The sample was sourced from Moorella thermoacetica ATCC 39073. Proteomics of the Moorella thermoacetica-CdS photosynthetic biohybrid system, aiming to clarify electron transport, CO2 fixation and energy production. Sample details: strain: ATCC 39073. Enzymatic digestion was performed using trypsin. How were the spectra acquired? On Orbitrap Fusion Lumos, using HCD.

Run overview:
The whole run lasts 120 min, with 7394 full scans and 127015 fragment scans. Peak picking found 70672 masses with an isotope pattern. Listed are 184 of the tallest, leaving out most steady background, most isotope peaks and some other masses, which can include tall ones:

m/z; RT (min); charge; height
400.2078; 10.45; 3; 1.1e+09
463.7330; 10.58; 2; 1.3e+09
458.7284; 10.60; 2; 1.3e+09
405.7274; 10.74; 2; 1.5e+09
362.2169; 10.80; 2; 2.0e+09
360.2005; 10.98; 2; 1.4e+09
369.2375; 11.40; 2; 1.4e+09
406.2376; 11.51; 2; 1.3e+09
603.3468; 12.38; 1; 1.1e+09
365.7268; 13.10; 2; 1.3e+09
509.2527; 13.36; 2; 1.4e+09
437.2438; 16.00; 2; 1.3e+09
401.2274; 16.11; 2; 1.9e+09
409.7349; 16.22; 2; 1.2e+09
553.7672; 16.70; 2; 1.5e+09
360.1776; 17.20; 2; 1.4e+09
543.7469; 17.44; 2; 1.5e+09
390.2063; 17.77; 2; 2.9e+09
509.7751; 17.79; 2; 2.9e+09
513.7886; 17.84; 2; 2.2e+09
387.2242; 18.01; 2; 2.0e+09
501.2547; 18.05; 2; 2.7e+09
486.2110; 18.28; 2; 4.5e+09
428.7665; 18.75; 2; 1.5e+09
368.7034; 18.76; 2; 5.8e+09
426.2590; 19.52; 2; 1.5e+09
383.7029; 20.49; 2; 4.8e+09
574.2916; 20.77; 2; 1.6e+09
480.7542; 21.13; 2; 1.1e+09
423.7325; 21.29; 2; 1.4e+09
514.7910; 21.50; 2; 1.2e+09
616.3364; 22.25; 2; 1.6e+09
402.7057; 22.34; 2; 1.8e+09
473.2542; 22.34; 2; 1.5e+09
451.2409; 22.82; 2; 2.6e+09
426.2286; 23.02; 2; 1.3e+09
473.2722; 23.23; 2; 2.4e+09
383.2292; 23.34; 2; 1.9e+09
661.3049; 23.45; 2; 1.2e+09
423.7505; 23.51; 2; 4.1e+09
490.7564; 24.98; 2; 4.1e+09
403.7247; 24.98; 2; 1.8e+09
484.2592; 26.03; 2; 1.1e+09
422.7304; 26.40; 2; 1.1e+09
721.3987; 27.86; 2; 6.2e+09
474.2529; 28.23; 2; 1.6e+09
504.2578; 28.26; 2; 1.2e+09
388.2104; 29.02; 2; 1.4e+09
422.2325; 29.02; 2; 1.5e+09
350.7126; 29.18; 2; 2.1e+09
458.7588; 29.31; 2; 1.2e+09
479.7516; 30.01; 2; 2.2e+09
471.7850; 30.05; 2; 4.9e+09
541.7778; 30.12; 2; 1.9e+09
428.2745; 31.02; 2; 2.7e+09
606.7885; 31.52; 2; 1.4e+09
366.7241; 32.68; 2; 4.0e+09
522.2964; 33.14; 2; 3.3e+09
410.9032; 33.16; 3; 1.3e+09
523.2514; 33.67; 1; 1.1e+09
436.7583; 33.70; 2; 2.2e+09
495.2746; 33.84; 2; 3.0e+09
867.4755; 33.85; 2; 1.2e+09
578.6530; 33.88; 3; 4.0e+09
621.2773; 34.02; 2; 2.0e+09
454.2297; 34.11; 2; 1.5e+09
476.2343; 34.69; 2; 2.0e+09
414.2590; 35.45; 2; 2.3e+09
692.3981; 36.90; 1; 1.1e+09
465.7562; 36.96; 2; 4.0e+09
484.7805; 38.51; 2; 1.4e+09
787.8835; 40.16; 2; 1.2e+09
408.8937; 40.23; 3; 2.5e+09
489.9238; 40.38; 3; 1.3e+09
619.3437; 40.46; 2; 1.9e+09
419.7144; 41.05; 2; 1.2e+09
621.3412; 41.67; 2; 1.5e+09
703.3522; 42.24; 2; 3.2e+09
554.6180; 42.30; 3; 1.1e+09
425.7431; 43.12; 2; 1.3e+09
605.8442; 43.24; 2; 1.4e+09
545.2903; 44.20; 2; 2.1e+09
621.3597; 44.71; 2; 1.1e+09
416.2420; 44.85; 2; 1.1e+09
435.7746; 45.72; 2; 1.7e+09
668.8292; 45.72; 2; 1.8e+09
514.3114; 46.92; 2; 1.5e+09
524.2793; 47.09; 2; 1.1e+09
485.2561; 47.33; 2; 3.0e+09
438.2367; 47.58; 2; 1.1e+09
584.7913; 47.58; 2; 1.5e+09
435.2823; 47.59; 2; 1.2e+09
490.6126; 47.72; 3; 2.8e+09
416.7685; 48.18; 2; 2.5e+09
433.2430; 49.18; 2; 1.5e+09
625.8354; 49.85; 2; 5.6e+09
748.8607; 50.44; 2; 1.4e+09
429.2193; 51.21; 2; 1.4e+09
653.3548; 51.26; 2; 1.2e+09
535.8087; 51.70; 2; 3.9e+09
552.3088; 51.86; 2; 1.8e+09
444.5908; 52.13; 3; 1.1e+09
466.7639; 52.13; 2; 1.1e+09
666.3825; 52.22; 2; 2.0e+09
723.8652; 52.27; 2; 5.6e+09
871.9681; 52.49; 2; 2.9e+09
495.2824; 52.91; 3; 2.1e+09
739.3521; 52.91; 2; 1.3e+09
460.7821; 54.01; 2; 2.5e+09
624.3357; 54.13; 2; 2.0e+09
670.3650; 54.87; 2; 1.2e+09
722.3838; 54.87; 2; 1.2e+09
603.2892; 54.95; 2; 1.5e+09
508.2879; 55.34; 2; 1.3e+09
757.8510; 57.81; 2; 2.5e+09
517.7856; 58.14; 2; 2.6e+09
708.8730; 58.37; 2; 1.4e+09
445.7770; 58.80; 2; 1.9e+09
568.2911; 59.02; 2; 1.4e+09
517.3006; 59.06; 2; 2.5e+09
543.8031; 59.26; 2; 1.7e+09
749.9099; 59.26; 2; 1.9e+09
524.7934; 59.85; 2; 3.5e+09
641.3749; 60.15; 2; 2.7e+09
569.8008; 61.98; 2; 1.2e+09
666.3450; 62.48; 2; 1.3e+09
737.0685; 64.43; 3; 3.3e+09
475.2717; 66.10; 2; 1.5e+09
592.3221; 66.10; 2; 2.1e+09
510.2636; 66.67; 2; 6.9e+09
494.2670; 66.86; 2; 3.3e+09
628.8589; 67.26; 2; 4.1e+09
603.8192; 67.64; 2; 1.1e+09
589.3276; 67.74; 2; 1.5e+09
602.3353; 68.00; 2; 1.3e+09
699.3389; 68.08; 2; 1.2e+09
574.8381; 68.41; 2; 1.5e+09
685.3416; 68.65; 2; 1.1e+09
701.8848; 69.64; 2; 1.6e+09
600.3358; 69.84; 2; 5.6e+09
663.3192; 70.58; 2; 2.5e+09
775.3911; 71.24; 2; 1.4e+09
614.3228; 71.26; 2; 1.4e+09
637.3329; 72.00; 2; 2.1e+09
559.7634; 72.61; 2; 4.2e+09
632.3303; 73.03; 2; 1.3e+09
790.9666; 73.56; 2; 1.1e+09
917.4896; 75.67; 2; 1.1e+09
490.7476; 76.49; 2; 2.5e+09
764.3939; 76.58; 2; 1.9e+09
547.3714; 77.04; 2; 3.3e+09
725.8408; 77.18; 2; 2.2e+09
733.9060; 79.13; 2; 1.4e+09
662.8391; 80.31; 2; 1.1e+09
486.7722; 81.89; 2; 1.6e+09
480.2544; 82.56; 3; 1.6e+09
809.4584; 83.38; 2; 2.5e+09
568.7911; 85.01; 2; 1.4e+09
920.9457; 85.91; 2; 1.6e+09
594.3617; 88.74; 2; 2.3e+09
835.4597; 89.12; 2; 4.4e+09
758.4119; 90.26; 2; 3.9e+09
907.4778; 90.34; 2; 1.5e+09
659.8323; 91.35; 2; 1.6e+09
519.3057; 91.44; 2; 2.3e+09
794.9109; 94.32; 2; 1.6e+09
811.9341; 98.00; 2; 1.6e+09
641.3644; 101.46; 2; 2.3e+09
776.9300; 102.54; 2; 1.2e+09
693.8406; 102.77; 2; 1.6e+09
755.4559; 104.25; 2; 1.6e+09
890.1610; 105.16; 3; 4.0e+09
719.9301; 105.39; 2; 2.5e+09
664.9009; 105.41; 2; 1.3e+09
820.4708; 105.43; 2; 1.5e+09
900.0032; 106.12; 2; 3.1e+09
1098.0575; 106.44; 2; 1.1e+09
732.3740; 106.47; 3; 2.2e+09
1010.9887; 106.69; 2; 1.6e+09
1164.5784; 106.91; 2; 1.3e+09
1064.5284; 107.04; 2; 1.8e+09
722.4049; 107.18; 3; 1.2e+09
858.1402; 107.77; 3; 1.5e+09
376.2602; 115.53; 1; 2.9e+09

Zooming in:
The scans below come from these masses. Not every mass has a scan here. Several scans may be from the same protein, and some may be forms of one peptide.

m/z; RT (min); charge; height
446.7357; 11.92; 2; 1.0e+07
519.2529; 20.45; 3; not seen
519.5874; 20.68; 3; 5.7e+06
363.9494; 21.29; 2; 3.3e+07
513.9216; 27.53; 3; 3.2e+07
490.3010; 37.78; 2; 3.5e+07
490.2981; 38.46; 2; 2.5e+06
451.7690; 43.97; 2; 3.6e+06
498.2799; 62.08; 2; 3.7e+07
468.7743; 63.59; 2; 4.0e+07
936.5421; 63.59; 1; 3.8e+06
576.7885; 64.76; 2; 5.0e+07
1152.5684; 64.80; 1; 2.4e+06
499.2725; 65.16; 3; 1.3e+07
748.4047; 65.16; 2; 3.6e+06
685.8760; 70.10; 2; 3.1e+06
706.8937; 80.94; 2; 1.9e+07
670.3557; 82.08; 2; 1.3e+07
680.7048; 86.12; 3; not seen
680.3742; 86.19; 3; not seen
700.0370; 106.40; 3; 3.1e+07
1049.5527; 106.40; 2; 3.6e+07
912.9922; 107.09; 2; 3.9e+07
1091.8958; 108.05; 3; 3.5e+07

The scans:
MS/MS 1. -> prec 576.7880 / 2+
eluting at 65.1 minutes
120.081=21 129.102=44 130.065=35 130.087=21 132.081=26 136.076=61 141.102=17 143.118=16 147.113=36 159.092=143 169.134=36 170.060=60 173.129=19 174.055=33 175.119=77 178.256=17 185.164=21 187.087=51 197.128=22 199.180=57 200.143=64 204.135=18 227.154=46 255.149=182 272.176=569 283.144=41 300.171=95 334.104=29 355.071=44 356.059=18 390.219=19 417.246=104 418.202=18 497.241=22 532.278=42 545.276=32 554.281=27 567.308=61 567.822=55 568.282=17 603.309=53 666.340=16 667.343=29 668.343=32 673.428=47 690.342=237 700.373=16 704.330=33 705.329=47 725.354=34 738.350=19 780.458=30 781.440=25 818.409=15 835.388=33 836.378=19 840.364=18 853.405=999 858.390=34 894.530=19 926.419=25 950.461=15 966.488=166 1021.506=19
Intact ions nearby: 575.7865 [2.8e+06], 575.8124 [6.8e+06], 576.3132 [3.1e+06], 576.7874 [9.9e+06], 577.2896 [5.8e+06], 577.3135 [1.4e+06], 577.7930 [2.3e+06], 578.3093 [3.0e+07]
Best match: WIYSADLER (very high, 99%)
Peak assignments: imm. Y (136.076); imm. W (159.092); y1 (175.119); a2 (272.176); b2 (300.171); y3 (417.246); y7-18(2+) (418.202); y4 (532.278); y5 (603.309); y6 (690.342); y7-18 (835.388); y7-17 (836.378); y7 (853.405); y8 (966.488)

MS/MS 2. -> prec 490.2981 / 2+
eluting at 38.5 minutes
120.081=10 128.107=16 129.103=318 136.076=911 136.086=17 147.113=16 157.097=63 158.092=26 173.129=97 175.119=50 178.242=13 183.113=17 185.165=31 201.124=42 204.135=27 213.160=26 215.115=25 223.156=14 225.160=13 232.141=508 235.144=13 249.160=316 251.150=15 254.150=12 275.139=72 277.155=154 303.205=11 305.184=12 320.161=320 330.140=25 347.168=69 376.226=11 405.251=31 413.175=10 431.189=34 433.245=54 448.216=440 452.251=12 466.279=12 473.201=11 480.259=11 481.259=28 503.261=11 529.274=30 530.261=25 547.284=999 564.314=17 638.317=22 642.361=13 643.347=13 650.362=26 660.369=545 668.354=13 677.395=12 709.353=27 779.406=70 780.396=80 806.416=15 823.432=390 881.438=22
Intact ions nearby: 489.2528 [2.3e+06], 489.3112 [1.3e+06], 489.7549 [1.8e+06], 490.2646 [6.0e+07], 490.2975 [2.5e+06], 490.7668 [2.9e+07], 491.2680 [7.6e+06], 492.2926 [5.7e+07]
Best match: HLEIALVGK (high, 90%)
Peak assignments: y1-18 (129.103); y1 (147.113); y2 (204.135); a2 (223.156); b2 (251.150); y3 (303.205); b5 (564.314); b6 (677.395)
Another precursor seems to contribute: GVYLVTDGR/2 at m/z 490.26, with b2 (157.097); y1 (175.119); y2 (232.141); b3 (320.161); y3 (347.168); b4 (433.245); y4 (448.216); y5 (547.284); y6 (660.369); y7 (823.432)

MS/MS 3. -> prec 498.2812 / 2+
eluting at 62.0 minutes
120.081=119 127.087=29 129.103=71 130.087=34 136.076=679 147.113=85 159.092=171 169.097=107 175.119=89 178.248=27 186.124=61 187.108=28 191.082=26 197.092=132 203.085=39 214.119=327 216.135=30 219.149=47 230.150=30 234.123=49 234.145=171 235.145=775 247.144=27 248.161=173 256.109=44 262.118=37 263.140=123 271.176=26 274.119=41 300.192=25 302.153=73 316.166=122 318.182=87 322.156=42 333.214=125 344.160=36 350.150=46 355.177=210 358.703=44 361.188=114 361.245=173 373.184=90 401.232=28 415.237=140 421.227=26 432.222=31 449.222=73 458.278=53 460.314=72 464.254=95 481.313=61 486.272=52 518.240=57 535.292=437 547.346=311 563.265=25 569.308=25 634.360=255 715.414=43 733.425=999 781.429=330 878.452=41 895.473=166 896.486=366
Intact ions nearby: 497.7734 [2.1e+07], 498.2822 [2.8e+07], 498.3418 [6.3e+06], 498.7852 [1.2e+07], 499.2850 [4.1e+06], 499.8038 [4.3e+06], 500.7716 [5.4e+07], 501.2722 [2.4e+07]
Best match: VYWSVITK (very high, 99%)
Peak assignments: y1-18 (129.103); y1-17 (130.087); imm. Y (136.076); y1 (147.113); imm. W (159.092); internal SV-18 (169.097); internal SV (187.108); y2-18 (230.150); a2 (235.145); y2 (248.161); internal WS-18 (256.109); b2 (263.140); internal WS (274.119); internal SVI (300.192); internal YW-28 (322.156); internal YW (350.150); y6-17(2+) (358.703); y3 (361.245); a3 (421.227); b3 (449.222); y4 (460.314); internal WSVI (486.272); b4-18 (518.240); y5 (547.346); y6-18 (715.414); y6 (733.425); y7 (896.486)
Another precursor seems to contribute: VNFVAMVSK/2 at m/z 497.77, with b2 (214.119); y2 (234.145); y3 (333.214); b3 (361.188); y4 (464.254); y5 (535.292); y6 (634.360); y7 (781.429); y8 (895.473)

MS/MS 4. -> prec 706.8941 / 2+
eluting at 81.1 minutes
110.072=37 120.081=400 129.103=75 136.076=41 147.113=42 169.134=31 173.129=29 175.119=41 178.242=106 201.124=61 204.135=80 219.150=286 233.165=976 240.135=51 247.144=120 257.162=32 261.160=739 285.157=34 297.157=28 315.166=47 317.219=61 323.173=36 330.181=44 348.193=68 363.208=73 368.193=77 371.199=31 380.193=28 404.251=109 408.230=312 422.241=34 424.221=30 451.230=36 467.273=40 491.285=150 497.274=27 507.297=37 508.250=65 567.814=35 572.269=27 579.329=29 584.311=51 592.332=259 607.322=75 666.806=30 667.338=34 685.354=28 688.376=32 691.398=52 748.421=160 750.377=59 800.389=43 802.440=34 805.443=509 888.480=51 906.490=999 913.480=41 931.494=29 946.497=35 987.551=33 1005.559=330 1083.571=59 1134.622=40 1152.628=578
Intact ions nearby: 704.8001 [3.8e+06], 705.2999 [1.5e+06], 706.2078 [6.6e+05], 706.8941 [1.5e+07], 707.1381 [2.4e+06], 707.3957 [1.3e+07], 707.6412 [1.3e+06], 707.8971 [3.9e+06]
Best match: FIFVTGGVTSSLGK (very high, 99%)
Peak assignments: imm. F (120.081); y1-18 (129.103); y1 (147.113); internal VT-28 (173.129); internal VT (201.124); y2 (204.135); internal FV-28 (219.150); a2 (233.165); internal FV (247.144); b2 (261.160); internal VTGG (315.166); y3 (317.219); internal FVT-18 (330.181); internal FVT (348.193); y4 (404.251); b3 (408.230); y5 (491.285); b4 (507.297); y12-18(2+) (567.814); y6 (592.332); y7 (691.398); y8 (748.421); y9 (805.443); y10-18 (888.480); y10 (906.490); y11-18 (987.551); y11 (1005.559); y12-18 (1134.622); y12 (1152.628)

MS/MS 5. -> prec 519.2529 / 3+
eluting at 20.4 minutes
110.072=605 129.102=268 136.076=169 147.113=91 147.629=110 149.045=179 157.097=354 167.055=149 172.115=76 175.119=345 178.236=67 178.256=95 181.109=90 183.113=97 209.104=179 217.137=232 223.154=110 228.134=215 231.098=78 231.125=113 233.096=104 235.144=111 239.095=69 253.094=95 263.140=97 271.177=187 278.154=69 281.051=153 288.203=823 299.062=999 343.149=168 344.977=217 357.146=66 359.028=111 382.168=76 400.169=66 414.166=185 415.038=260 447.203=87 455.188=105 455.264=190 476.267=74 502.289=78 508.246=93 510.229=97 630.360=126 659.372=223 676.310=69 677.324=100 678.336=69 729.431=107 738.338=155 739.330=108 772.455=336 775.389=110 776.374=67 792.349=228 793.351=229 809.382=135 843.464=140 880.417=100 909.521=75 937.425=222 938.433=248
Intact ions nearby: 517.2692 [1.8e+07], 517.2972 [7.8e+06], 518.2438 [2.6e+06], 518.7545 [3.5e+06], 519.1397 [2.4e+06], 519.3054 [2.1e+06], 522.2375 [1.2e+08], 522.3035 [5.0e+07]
Best match: HAGM(ox)YHNVQVDIR (very high, 99%)
Peak assignments: imm. H (110.072); imm. Y (136.076); y1 (175.119); a2 (181.109); b2 (209.104); y2-17 (271.177); y2 (288.203); b6(2+) (357.146); b7(2+) (414.166); b8-17(2+) (455.188); y5 (630.360); y6 (729.431); y7 (843.464)
Another precursor seems to contribute: VGAATETEMK/2 at m/z 518.75, with y1 (147.113); b2 (157.097); b3 (228.134); y2 (278.154); y4 (508.246); y6 (738.338); y9 (937.425)

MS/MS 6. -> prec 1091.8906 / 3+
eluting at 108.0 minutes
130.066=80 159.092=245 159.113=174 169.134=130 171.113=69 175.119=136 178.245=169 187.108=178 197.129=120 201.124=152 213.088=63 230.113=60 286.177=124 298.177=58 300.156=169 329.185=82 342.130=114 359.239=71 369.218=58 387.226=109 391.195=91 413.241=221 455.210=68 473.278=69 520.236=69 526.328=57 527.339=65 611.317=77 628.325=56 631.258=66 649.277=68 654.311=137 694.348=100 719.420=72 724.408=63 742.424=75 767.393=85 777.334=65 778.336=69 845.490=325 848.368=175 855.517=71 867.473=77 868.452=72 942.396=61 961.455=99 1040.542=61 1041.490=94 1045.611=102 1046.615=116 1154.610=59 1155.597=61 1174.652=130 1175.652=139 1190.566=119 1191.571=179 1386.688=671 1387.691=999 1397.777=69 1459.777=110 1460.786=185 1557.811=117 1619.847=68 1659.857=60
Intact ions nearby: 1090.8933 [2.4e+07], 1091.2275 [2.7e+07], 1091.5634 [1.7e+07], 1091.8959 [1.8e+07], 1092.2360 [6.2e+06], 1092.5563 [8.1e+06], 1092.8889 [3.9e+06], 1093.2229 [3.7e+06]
Best match: VAEESDPDVVITEIGGTVGDIESLPFLEAIR isolated at M+3 (high, 90%)
Peak assignments: b2 (171.113); y1 (175.119); b3 (300.156); y3 (359.239); b6 (631.258); y7 (845.490); b9 (942.396); b10 (1041.490); y9 (1045.611); y9+i (1046.615); y10 (1174.652); y10+i (1175.652); y13 (1459.777); y13+i (1460.786)

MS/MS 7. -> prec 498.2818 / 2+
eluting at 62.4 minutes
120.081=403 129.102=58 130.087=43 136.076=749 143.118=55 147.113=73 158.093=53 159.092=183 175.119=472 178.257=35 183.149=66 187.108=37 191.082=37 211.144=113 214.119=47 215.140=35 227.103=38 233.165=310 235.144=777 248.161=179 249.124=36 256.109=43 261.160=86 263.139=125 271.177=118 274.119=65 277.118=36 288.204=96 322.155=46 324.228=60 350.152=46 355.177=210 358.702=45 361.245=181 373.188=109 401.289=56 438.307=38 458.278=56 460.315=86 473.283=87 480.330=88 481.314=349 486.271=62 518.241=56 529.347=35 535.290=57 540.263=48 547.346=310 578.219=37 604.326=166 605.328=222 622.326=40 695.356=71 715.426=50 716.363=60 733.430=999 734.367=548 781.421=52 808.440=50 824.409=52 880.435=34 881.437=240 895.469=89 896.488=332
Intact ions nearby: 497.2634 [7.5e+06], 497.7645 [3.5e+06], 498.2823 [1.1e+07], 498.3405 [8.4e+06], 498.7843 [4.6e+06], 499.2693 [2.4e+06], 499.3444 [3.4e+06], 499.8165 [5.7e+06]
The same precursor as scan 3 and at about the same time. The peaks in common include scan 3's b2, y1, y2, y3, y4, y5, y6 and y7.
Best match: VYWSVITK (very high, 99%)
Peak assignments: y1-18 (129.102); y1-17 (130.087); imm. Y (136.076); y1 (147.113); imm. W (159.092); internal SV (187.108); internal IT (215.140); a2 (235.144); y2 (248.161); internal WS-18 (256.109); b2 (263.139); internal WS (274.119); internal YW-28 (322.155); internal YW (350.152); internal WSV-18 (355.177); y6-17(2+) (358.702); y3 (361.245); internal WSV (373.188); y4 (460.315); internal WSVI (486.271); b4-18 (518.241); y5 (547.346); y6 (733.430); y7 (896.488)

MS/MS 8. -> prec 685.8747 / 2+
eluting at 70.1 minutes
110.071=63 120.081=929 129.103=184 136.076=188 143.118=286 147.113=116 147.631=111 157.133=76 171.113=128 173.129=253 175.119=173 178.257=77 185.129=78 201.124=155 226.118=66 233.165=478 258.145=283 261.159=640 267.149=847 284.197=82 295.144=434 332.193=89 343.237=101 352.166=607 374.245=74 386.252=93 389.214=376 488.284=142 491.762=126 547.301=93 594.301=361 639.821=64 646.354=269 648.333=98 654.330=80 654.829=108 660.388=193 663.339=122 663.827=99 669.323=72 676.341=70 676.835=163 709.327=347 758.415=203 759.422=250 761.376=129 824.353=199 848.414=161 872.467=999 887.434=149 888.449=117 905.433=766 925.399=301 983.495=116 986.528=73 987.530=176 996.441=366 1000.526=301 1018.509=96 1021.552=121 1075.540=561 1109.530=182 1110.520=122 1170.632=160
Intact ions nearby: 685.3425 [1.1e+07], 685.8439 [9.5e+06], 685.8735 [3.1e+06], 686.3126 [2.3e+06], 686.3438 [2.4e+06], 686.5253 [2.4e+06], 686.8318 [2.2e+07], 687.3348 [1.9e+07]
Best match: SIGIQPDIIVC(cam)R (very high, 99%)
Peak assignments: a2 (173.129); y1 (175.119); b2 (201.124); b3 (258.145); y8-18(2+) (491.762); y4 (547.301); y5 (660.388); y7 (872.467); y8-17 (983.495); y8 (1000.526); y10 (1170.632)
Another precursor seems to contribute: FFGLGSDGTVGANK/2 at m/z 685.34, with y1 (147.113); b2 (295.144); y3 (332.193); b3 (352.166); y4 (389.214); y5 (488.284); y7 (646.354); y8 (761.376); y9 (848.414); y10 (905.433); y12 (1075.540); b12 (1109.530)

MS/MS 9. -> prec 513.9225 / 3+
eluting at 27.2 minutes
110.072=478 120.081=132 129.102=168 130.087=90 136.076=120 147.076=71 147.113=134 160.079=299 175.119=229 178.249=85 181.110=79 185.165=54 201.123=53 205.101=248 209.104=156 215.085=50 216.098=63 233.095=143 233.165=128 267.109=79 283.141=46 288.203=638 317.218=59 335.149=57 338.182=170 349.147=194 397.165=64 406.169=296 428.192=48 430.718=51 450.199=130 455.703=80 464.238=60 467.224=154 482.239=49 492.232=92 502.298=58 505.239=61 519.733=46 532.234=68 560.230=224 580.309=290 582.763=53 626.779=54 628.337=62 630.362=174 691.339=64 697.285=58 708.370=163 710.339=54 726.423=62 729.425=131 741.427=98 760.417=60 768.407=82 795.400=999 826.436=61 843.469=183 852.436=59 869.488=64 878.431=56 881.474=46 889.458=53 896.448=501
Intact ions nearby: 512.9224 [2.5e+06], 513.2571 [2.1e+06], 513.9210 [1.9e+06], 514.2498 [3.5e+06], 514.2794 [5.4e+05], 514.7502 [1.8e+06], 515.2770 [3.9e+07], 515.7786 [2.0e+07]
Relative to scan 5, the neutral mass is about 15.99 Da lighter. Recurring here: scan 5's b2, y1, y2, y5, y6 and y7. Moved by the same mass, divided by the ion's charge: scan 5's b6(2+) to 349.147, b7(2+) to 406.169.
Best match: HAGMYHNVQVDIR (very high, 99%)
Peak assignments: imm. H (110.072); imm. Y (136.076); y1 (175.119); a2 (181.110); b2 (209.104); y2 (288.203); b6(2+) (349.147); b4 (397.165); b7(2+) (406.169); b8(2+) (455.703); y4 (502.298); b9(2+) (519.733); a5 (532.234); b5 (560.230); b11(2+) (626.779); y5 (630.362); b6 (697.285); y6 (729.425); y7-17 (826.436); y7 (843.469)

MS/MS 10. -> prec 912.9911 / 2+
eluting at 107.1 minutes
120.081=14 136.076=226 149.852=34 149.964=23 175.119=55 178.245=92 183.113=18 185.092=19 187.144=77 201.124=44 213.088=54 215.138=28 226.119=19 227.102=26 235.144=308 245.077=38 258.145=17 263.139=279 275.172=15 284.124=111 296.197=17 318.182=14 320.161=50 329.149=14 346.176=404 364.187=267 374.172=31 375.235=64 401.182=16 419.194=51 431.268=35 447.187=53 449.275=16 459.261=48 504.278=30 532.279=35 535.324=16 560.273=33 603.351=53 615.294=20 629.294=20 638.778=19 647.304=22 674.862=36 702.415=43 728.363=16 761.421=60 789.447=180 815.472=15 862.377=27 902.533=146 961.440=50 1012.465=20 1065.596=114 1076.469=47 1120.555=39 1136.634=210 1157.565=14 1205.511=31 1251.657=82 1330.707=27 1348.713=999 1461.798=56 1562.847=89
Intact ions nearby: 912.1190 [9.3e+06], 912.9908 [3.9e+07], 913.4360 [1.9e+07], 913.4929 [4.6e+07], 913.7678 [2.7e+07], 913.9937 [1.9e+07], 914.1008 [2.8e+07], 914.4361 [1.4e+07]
Best match: YVTLPDAYLSVVESLR (very high, 99%)
Peak assignments: imm. Y (136.076); y1 (175.119); internal VT-18 (183.113); internal PD-28 (185.092); internal TL-28 (187.144); internal VT (201.124); internal PD (213.088); internal TL (215.138); a2 (235.144); b2 (263.139); internal PDA (284.124); b3-18 (346.176); b3 (364.187); y3 (375.235); internal PDAY (447.187); b4-18 (459.261); y4 (504.278); internal PDAYL (560.273); y5 (603.351); internal PDAYLS (647.304); y12(2+) (674.862); y6 (702.415); y7 (789.447); y8 (902.533); y9 (1065.596); y10 (1136.634); y11 (1251.657); y12-18 (1330.707); y12 (1348.713); y13 (1461.798); y14 (1562.847)
Another precursor seems to contribute: YPASWADAVDEAAATVTEEPEFIQK/3 at m/z 913.44, with y2 (275.172); b4 (419.194); y4 (535.324); y6 (761.421); b8 (862.377); b9 (961.440); b10 (1076.469); y9 (1120.555); b11 (1205.511)

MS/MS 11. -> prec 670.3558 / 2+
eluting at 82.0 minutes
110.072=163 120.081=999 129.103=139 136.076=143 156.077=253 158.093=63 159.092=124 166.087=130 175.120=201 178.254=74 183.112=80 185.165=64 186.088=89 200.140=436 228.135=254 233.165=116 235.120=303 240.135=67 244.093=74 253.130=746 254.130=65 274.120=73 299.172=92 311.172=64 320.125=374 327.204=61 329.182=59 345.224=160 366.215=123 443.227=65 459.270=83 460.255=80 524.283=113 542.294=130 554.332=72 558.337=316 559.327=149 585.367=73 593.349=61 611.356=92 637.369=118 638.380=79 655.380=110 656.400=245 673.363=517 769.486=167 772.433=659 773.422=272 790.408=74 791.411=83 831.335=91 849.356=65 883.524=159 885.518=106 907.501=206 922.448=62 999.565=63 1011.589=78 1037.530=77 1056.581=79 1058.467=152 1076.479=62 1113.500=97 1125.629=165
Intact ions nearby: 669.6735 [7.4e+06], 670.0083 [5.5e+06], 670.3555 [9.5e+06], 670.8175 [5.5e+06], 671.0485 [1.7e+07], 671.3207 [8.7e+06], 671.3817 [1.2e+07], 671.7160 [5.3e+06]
Best match: GDFLGGTVQVIPH (very high, 99%)
Peak assignments: imm. H (110.072); imm. F (120.081); y1 (156.077); internal LGG (228.135); y2-18 (235.120); y2 (253.130); internal TVQ-18 (311.172); b3 (320.125); internal VQV (327.204); internal TVQ (329.182); y3 (366.215); y9 (907.501)

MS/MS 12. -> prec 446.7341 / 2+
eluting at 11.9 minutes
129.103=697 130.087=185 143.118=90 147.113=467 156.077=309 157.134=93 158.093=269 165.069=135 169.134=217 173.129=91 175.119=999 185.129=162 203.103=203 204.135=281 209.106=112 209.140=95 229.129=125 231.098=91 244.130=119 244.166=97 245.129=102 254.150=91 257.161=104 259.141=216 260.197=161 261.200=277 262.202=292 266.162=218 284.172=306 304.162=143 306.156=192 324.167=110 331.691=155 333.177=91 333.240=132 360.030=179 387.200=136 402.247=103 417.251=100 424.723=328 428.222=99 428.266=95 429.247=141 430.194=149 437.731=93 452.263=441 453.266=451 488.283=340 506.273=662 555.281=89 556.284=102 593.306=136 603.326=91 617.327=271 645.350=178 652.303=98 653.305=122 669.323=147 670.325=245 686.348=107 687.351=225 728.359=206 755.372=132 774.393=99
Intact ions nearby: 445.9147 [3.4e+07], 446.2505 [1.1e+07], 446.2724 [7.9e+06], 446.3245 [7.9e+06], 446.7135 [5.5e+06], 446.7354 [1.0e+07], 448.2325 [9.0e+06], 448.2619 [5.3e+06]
Best match: TERPFSR (very low, 35%)
Peak assignments: y1-17 (158.093); y1 (175.119); a2 (203.103); b2 (231.098); y5(2+) (331.691); b3 (387.200); precursor-18(2+) (437.731); y4 (506.273); y5-17 (645.350); y6-17 (774.393)

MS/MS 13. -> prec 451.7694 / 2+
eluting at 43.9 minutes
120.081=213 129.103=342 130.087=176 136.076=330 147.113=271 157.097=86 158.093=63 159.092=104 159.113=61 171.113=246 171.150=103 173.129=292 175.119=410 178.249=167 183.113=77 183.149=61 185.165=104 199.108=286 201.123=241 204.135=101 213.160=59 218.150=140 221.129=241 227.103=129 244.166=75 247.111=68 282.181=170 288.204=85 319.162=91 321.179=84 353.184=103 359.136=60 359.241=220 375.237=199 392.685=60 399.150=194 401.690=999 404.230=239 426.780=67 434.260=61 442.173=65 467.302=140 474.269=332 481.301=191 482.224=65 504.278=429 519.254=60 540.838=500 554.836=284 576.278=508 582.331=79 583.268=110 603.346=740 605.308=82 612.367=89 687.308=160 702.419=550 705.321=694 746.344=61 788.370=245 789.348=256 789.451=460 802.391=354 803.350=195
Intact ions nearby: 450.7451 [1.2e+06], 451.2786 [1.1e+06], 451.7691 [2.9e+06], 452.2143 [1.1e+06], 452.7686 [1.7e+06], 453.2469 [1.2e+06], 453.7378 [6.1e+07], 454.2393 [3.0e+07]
Compared with scan 10, the neutral mass is about 922.44 Da lighter. Recurring here: that scan's y1, y3, y4, y5, y6 and y7.
Best match: LSVVESLR (very high, 99%)
Peak assignments: y1-17 (158.093); a2 (173.129); y1 (175.119); b2-18 (183.113); b2 (201.123); b3-18 (282.181); y2 (288.204); y3 (375.237); y4 (504.278); y5 (603.346); y6 (702.419); y7 (789.451)

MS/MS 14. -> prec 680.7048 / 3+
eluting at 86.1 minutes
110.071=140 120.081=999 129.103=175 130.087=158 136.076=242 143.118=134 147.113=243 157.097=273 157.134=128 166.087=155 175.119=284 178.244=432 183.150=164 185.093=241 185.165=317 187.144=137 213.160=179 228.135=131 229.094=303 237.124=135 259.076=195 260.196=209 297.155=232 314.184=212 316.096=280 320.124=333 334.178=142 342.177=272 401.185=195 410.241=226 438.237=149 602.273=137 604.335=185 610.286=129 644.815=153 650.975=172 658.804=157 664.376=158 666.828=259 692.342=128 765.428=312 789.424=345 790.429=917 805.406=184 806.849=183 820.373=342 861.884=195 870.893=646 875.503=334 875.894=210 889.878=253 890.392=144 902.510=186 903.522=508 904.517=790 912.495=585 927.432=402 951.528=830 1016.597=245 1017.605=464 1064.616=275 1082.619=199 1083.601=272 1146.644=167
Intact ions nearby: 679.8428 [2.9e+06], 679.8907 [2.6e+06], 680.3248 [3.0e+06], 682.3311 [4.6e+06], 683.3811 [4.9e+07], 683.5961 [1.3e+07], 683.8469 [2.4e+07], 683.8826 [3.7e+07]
Best match: GDFLGGTVQVIPHITNEIK isolated at M+2 (moderate, 80%)
Peak assignments: imm. H (110.071); imm. F (120.081); y1-18 (129.103); y1-17 (130.087); y1 (147.113); y2 (260.196); b3 (320.124); y5 (604.335); y8 (951.528); y9 (1064.616); y10-17 (1146.644)

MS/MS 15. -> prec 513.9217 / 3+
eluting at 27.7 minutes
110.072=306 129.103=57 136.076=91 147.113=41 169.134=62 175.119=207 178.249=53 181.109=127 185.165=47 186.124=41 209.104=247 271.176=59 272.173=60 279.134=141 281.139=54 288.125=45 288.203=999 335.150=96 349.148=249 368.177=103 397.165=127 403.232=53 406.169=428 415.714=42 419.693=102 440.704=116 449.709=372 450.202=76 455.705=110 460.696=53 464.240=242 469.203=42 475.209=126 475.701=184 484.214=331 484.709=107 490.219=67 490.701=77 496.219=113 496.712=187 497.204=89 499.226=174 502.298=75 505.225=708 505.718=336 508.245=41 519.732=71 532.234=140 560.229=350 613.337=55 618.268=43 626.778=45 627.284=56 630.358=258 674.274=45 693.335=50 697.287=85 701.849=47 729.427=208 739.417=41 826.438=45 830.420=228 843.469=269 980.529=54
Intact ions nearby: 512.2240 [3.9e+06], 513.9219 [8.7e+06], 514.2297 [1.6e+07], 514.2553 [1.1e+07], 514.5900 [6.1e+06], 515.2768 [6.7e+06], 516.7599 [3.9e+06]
The same precursor as scan 9 and at about the same time. Shared peaks include scan 9's b9(2+), b11(2+), y1, y2, y4, y5, y6 and y7.
Best match: HAGMYHNVQVDIR (very high, 99%)
Peak assignments: imm. H (110.072); imm. Y (136.076); y1 (175.119); a2 (181.109); b2 (209.104); y2-17 (271.176); y2 (288.203); b6(2+) (349.148); b4 (397.165); y3 (403.232); b7(2+) (406.169); b8(2+) (455.705); y4 (502.298); precursor-17(3+) (508.245); b9(2+) (519.732); a5 (532.234); b5 (560.229); y5-17 (613.337); b11-17(2+) (618.268); b11(2+) (626.778); b11(2+)+i (627.284); y5 (630.358); y12-17(2+) (693.335); b6 (697.287); y12(2+) (701.849); y6 (729.427); y7-17 (826.438); y7 (843.469); y8 (980.529)

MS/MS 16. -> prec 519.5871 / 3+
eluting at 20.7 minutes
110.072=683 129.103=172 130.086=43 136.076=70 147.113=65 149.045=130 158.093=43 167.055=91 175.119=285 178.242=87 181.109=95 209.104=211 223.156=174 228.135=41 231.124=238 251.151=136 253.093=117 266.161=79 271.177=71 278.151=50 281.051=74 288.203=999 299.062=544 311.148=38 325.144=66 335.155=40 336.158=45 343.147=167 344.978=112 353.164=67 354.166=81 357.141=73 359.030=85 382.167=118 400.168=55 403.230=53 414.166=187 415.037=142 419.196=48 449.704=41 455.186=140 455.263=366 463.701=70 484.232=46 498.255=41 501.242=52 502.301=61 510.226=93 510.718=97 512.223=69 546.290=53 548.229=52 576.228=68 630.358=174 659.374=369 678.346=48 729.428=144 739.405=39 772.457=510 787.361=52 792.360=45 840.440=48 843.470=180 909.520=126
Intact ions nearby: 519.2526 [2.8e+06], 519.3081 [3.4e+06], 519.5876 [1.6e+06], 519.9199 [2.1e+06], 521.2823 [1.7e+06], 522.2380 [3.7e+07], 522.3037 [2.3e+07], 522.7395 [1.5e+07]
Best match: HAGM(ox)YHNVQVDIR isolated at M+1 (very high, 99%)
Peak assignments: imm. H (110.072); imm. Y (136.076); y1-17 (158.093); y1 (175.119); a2 (181.109); b2 (209.104); internal VQ (228.135); y2-17 (271.177); y2 (288.203); b6(2+) (357.141); y3 (403.230); b7(2+) (414.166); b8-17(2+) (455.186); b8(2+) (463.701); y4 (502.301); b5-64 (512.223); a5 (548.229); b5 (576.228); y5 (630.358); y6 (729.428); y7 (843.470)

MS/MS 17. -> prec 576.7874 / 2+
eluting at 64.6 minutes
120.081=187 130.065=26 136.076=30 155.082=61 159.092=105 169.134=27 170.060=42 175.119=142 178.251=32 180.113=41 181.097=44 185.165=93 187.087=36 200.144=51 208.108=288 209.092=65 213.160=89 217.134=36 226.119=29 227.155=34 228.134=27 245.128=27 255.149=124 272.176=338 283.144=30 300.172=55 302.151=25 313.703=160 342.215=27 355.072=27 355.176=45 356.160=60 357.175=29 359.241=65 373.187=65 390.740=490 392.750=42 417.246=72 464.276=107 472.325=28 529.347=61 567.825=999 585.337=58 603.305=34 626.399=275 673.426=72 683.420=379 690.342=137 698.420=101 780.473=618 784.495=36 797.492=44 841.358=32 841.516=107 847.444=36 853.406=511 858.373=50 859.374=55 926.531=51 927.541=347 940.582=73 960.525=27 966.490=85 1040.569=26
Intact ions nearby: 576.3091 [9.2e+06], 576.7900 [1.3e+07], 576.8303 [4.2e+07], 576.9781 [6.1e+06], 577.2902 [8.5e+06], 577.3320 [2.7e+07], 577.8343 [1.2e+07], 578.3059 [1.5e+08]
Same precursor as scan 1. The peaks in common include that scan's b2, y1, y3, y5, y6, y7 and y8.
Best match: WIYSADLER (very high, 99%)
Peak assignments: imm. Y (136.076); imm. W (159.092); y1 (175.119); a2 (272.176); b2 (300.172); y3 (417.246); y5 (603.305); y6 (690.342); y7 (853.406); y8 (966.490)
Another precursor seems to contribute: QPFPGPGLAIR/2 at m/z 576.83, with b2 (226.119); y3 (359.241); b3 (373.187); y4 (472.325); y5 (529.347); y6 (626.399); y7 (683.420); y8 (780.473); y9 (927.541)

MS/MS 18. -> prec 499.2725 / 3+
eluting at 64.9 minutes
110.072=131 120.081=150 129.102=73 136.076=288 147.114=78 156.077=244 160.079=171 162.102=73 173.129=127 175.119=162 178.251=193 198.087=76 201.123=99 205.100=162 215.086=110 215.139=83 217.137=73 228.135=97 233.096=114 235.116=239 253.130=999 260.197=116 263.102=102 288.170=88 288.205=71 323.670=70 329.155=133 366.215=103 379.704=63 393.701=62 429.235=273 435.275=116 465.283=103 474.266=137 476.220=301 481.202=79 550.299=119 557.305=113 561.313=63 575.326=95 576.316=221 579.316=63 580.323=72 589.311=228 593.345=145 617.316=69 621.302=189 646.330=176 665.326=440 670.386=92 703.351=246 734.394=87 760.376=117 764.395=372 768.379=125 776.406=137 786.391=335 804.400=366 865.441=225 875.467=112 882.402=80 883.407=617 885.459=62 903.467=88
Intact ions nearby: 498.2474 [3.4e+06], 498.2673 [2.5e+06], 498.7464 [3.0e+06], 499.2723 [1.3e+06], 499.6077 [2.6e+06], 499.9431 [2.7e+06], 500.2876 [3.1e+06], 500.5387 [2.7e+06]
Compared with scan 11, this peptide measures about 156.10 Da heavier. Shared peaks include that scan's y1, y2 and y3. Shifted by that mass: that scan's b3 to 476.220 (b4 here).
Best match: RGDFLGGTVQVIPH (very high, 99%)
Peak assignments: imm. H (110.072); imm. F (120.081); y1 (156.077); internal TV-28 (173.129); internal TV (201.123); internal VQ (228.135); y2 (253.130); internal DF (263.102); b6(2+) (323.670); b3 (329.155); y3 (366.215); b8-18(2+) (393.701); y4 (465.283); b4 (476.220); a5 (561.313); y11-18(2+) (575.326); y5-17 (576.316); b5 (589.311); y5 (593.345); b6 (646.330); b7 (703.351); a8 (776.406); b8-18 (786.391); b8 (804.400); b9-18 (885.459); b9 (903.467)

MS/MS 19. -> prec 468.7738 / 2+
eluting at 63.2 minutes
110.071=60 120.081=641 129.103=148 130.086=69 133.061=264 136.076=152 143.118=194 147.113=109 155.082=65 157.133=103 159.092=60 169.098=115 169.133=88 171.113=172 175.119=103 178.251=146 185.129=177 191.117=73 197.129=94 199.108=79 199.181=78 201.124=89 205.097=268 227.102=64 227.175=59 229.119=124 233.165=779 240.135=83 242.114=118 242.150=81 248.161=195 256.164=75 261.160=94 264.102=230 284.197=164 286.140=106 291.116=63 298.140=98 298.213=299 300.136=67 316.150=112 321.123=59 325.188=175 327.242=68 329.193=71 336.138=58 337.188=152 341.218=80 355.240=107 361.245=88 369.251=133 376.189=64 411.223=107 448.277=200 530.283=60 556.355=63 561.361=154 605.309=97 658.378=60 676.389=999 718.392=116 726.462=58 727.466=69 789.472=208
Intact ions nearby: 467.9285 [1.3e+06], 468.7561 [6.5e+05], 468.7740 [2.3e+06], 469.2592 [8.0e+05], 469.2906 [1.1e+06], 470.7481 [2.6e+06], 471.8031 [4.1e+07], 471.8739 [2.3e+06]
Best match: FIDISLTK (very high, 99%)
Peak assignments: imm. F (120.081); y1-18 (129.103); y1-17 (130.086); y1 (147.113); a2 (233.165); y2 (248.161); b2 (261.160); internal DIS-18 (298.140); internal DIS (316.150); y3 (361.245); b3 (376.189); y4 (448.277); y5 (561.361); y6-18 (658.378); y6 (676.389); y7 (789.472)

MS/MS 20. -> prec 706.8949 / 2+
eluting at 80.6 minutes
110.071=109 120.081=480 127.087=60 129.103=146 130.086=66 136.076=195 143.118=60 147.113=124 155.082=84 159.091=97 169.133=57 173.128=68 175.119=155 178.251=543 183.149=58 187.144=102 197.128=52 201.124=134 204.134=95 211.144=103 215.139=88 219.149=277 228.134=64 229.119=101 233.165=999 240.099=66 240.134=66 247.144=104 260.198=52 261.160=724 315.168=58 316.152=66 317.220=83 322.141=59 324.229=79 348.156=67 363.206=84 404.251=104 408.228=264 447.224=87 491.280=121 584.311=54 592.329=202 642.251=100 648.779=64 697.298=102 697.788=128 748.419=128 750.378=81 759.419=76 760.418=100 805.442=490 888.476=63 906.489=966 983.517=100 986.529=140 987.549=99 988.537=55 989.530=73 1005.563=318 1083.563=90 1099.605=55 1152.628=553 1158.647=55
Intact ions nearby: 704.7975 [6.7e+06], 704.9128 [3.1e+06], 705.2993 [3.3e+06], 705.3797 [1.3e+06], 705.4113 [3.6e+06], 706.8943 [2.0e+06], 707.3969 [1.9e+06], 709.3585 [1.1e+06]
The same precursor as scan 4. Shared peaks include that scan's y4, y5, y6, y8, y9, y10, y11 and y12.
Best match: FIFVTGGVTSSLGK (very high, 99%)
Peak assignments: imm. F (120.081); y1-18 (129.103); y1-17 (130.086); y1 (147.113); internal VT-28 (173.128); internal VT (201.124); y2 (204.134); internal FV-28 (219.149); a2 (233.165); internal FV (247.144); b2 (261.160); internal VTGG (315.168); y3 (317.220); y4 (404.251); b3 (408.228); y5 (491.280); y6 (592.329); y8 (748.419); y9 (805.442); y10-18 (888.476); y10 (906.489); y11-18 (987.549); y11-17 (988.537); y11 (1005.563); y12 (1152.628)

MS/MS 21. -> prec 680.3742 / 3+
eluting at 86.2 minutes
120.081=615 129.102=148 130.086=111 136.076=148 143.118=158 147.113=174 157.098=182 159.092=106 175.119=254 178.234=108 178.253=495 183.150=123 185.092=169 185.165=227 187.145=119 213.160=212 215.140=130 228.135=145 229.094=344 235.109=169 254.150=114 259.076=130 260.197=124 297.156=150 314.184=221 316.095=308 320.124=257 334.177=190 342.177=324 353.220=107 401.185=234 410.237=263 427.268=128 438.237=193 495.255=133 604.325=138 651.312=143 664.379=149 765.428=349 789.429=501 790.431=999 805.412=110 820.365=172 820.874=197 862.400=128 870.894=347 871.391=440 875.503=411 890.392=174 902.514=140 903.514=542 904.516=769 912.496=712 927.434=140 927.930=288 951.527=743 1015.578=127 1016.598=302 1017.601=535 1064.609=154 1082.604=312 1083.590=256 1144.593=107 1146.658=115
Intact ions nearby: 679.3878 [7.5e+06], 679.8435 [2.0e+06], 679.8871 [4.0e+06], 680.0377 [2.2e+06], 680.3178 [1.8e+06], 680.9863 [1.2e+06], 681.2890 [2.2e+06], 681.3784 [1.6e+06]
Best match: GDFLGGTVQVIPHITNEIK isolated at M+1 (high, 90%)
Peak assignments: imm. F (120.081); y1-18 (129.102); y1-17 (130.086); y1 (147.113); y2 (260.197); b3 (320.124); y5 (604.325); y8 (951.527); y9 (1064.609); y10-17 (1146.658)

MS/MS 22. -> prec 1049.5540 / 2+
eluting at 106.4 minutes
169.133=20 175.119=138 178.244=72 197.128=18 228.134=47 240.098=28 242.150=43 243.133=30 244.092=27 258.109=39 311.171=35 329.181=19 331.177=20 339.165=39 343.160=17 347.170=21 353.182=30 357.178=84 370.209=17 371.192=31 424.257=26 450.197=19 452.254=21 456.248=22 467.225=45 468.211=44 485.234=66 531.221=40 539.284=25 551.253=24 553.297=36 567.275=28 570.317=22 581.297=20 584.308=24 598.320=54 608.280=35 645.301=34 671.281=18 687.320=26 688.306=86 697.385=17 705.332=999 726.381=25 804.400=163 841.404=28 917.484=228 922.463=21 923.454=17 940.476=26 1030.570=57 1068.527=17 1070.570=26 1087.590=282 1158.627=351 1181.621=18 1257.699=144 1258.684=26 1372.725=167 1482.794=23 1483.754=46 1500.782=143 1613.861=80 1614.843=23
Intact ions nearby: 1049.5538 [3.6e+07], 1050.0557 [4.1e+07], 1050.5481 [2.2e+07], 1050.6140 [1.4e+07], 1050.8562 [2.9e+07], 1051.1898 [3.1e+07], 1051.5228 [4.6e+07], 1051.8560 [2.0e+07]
Best match: GGLEQLQDVAGILVPGGFGDR (very high, 99%)
Peak assignments: internal VP-28 (169.133); y1 (175.119); internal VP (197.128); b3 (228.134); internal EQ-18 (240.098); internal QL (242.150); internal LE (243.133); internal QD (244.092); internal EQ (258.109); internal VPGG (311.171); a4 (329.181); b4-18 (339.165); internal QDV (343.160); y3 (347.170); internal LEQ-18 (353.182); b4 (357.178); internal QLQ (370.209); internal LEQ (371.192); internal LQDV (456.248); b5-18 (467.225); b5-17 (468.211); b5 (485.234); internal PGGFGD (531.221); y5 (551.253); b6-17 (581.297); b6 (598.320); y6 (608.280); y7-18 (687.320); y7-17 (688.306); y7 (705.332); b7 (726.381); y8 (804.400); b8 (841.404); y9 (917.484); b9-18 (922.463); b9-17 (923.454); b9 (940.476); y10 (1030.570); b11 (1068.527); y11-17 (1070.570); y11 (1087.590); y12 (1158.627); b12 (1181.621); y13 (1257.699); y14 (1372.725); y15-17 (1483.754); y15 (1500.782); y16 (1613.861)

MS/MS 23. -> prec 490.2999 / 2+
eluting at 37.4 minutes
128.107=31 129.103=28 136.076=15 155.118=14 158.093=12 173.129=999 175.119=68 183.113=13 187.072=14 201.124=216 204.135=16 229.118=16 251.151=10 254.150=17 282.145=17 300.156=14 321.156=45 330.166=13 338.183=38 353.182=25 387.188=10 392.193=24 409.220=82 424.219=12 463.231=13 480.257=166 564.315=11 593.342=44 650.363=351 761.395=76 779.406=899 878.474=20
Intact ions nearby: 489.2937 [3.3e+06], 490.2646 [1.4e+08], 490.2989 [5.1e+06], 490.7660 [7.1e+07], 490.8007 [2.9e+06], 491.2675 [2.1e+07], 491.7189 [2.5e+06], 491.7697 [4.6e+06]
The same precursor as scan 2. The peaks in common include scan 2's b2, b5 and y2.
Best match: HLEIALVGK (high, 90%)
Peak assignments: y1-18 (129.103); y2 (204.135); b2 (251.151); b5 (564.315)
Another precursor seems to contribute: TVEGLAAYR/2 at m/z 490.26, with y1 (175.119); b2 (201.124); b3 (330.166); y2 (338.183); b4 (387.188); y3 (409.220); y4 (480.257); y5 (593.342); y6 (650.363); y7 (779.406); y8 (878.474)

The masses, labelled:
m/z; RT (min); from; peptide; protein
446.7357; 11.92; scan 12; TERPFSR (only a guess); pyrG, if the peptide is right
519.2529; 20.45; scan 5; HAGM(ox)YHNVQVDIR; pyrG
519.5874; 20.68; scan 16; HAGM(ox)YHNVQVDIR isolated at M+1; pyrG
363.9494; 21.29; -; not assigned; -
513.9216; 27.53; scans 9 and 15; HAGMYHNVQVDIR; pyrG
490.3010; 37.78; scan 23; HLEIALVGK; pyrG
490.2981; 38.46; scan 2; HLEIALVGK; pyrG
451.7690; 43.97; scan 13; LSVVESLR; pyrG
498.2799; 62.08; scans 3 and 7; VYWSVITK; pyrG
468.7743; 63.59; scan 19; FIDISLTK; pyrG
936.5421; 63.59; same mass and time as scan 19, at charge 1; FIDISLTK; pyrG
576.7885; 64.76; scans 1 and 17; WIYSADLER; pyrG
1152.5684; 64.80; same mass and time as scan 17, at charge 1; WIYSADLER; pyrG
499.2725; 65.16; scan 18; RGDFLGGTVQVIPH; pyrG
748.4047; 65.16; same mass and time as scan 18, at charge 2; RGDFLGGTVQVIPH; pyrG
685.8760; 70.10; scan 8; SIGIQPDIIVC(cam)R; pyrG
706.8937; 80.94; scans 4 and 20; FIFVTGGVTSSLGK; pyrG
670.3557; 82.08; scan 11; GDFLGGTVQVIPH; pyrG
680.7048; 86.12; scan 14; GDFLGGTVQVIPHITNEIK isolated at M+2 (uncertain); pyrG, if the peptide is right
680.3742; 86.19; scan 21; GDFLGGTVQVIPHITNEIK isolated at M+1; pyrG
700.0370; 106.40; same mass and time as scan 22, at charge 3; GGLEQLQDVAGILVPGGFGDR; pyrG
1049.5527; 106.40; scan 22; GGLEQLQDVAGILVPGGFGDR; pyrG
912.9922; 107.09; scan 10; YVTLPDAYLSVVESLR; pyrG
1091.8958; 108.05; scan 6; VAEESDPDVVITEIGGTVGDIESLPFLEAIR isolated at M+3; pyrG

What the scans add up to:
- Scans 1, 2, 3, 4, 5, 6, 7, 8, 9, 10, 11, 13, 15, 16, 17, 18, 19, 20, 21, 22 and 23: 14 peptides of CTP synthase (pyrG, Q2RFU8). These scans cover residues 5-18, 79-86, 95-102, 105-124, 130-160, 202-213 and 291-358 of its 537 residues. Scans 12 and 14 may belong here too.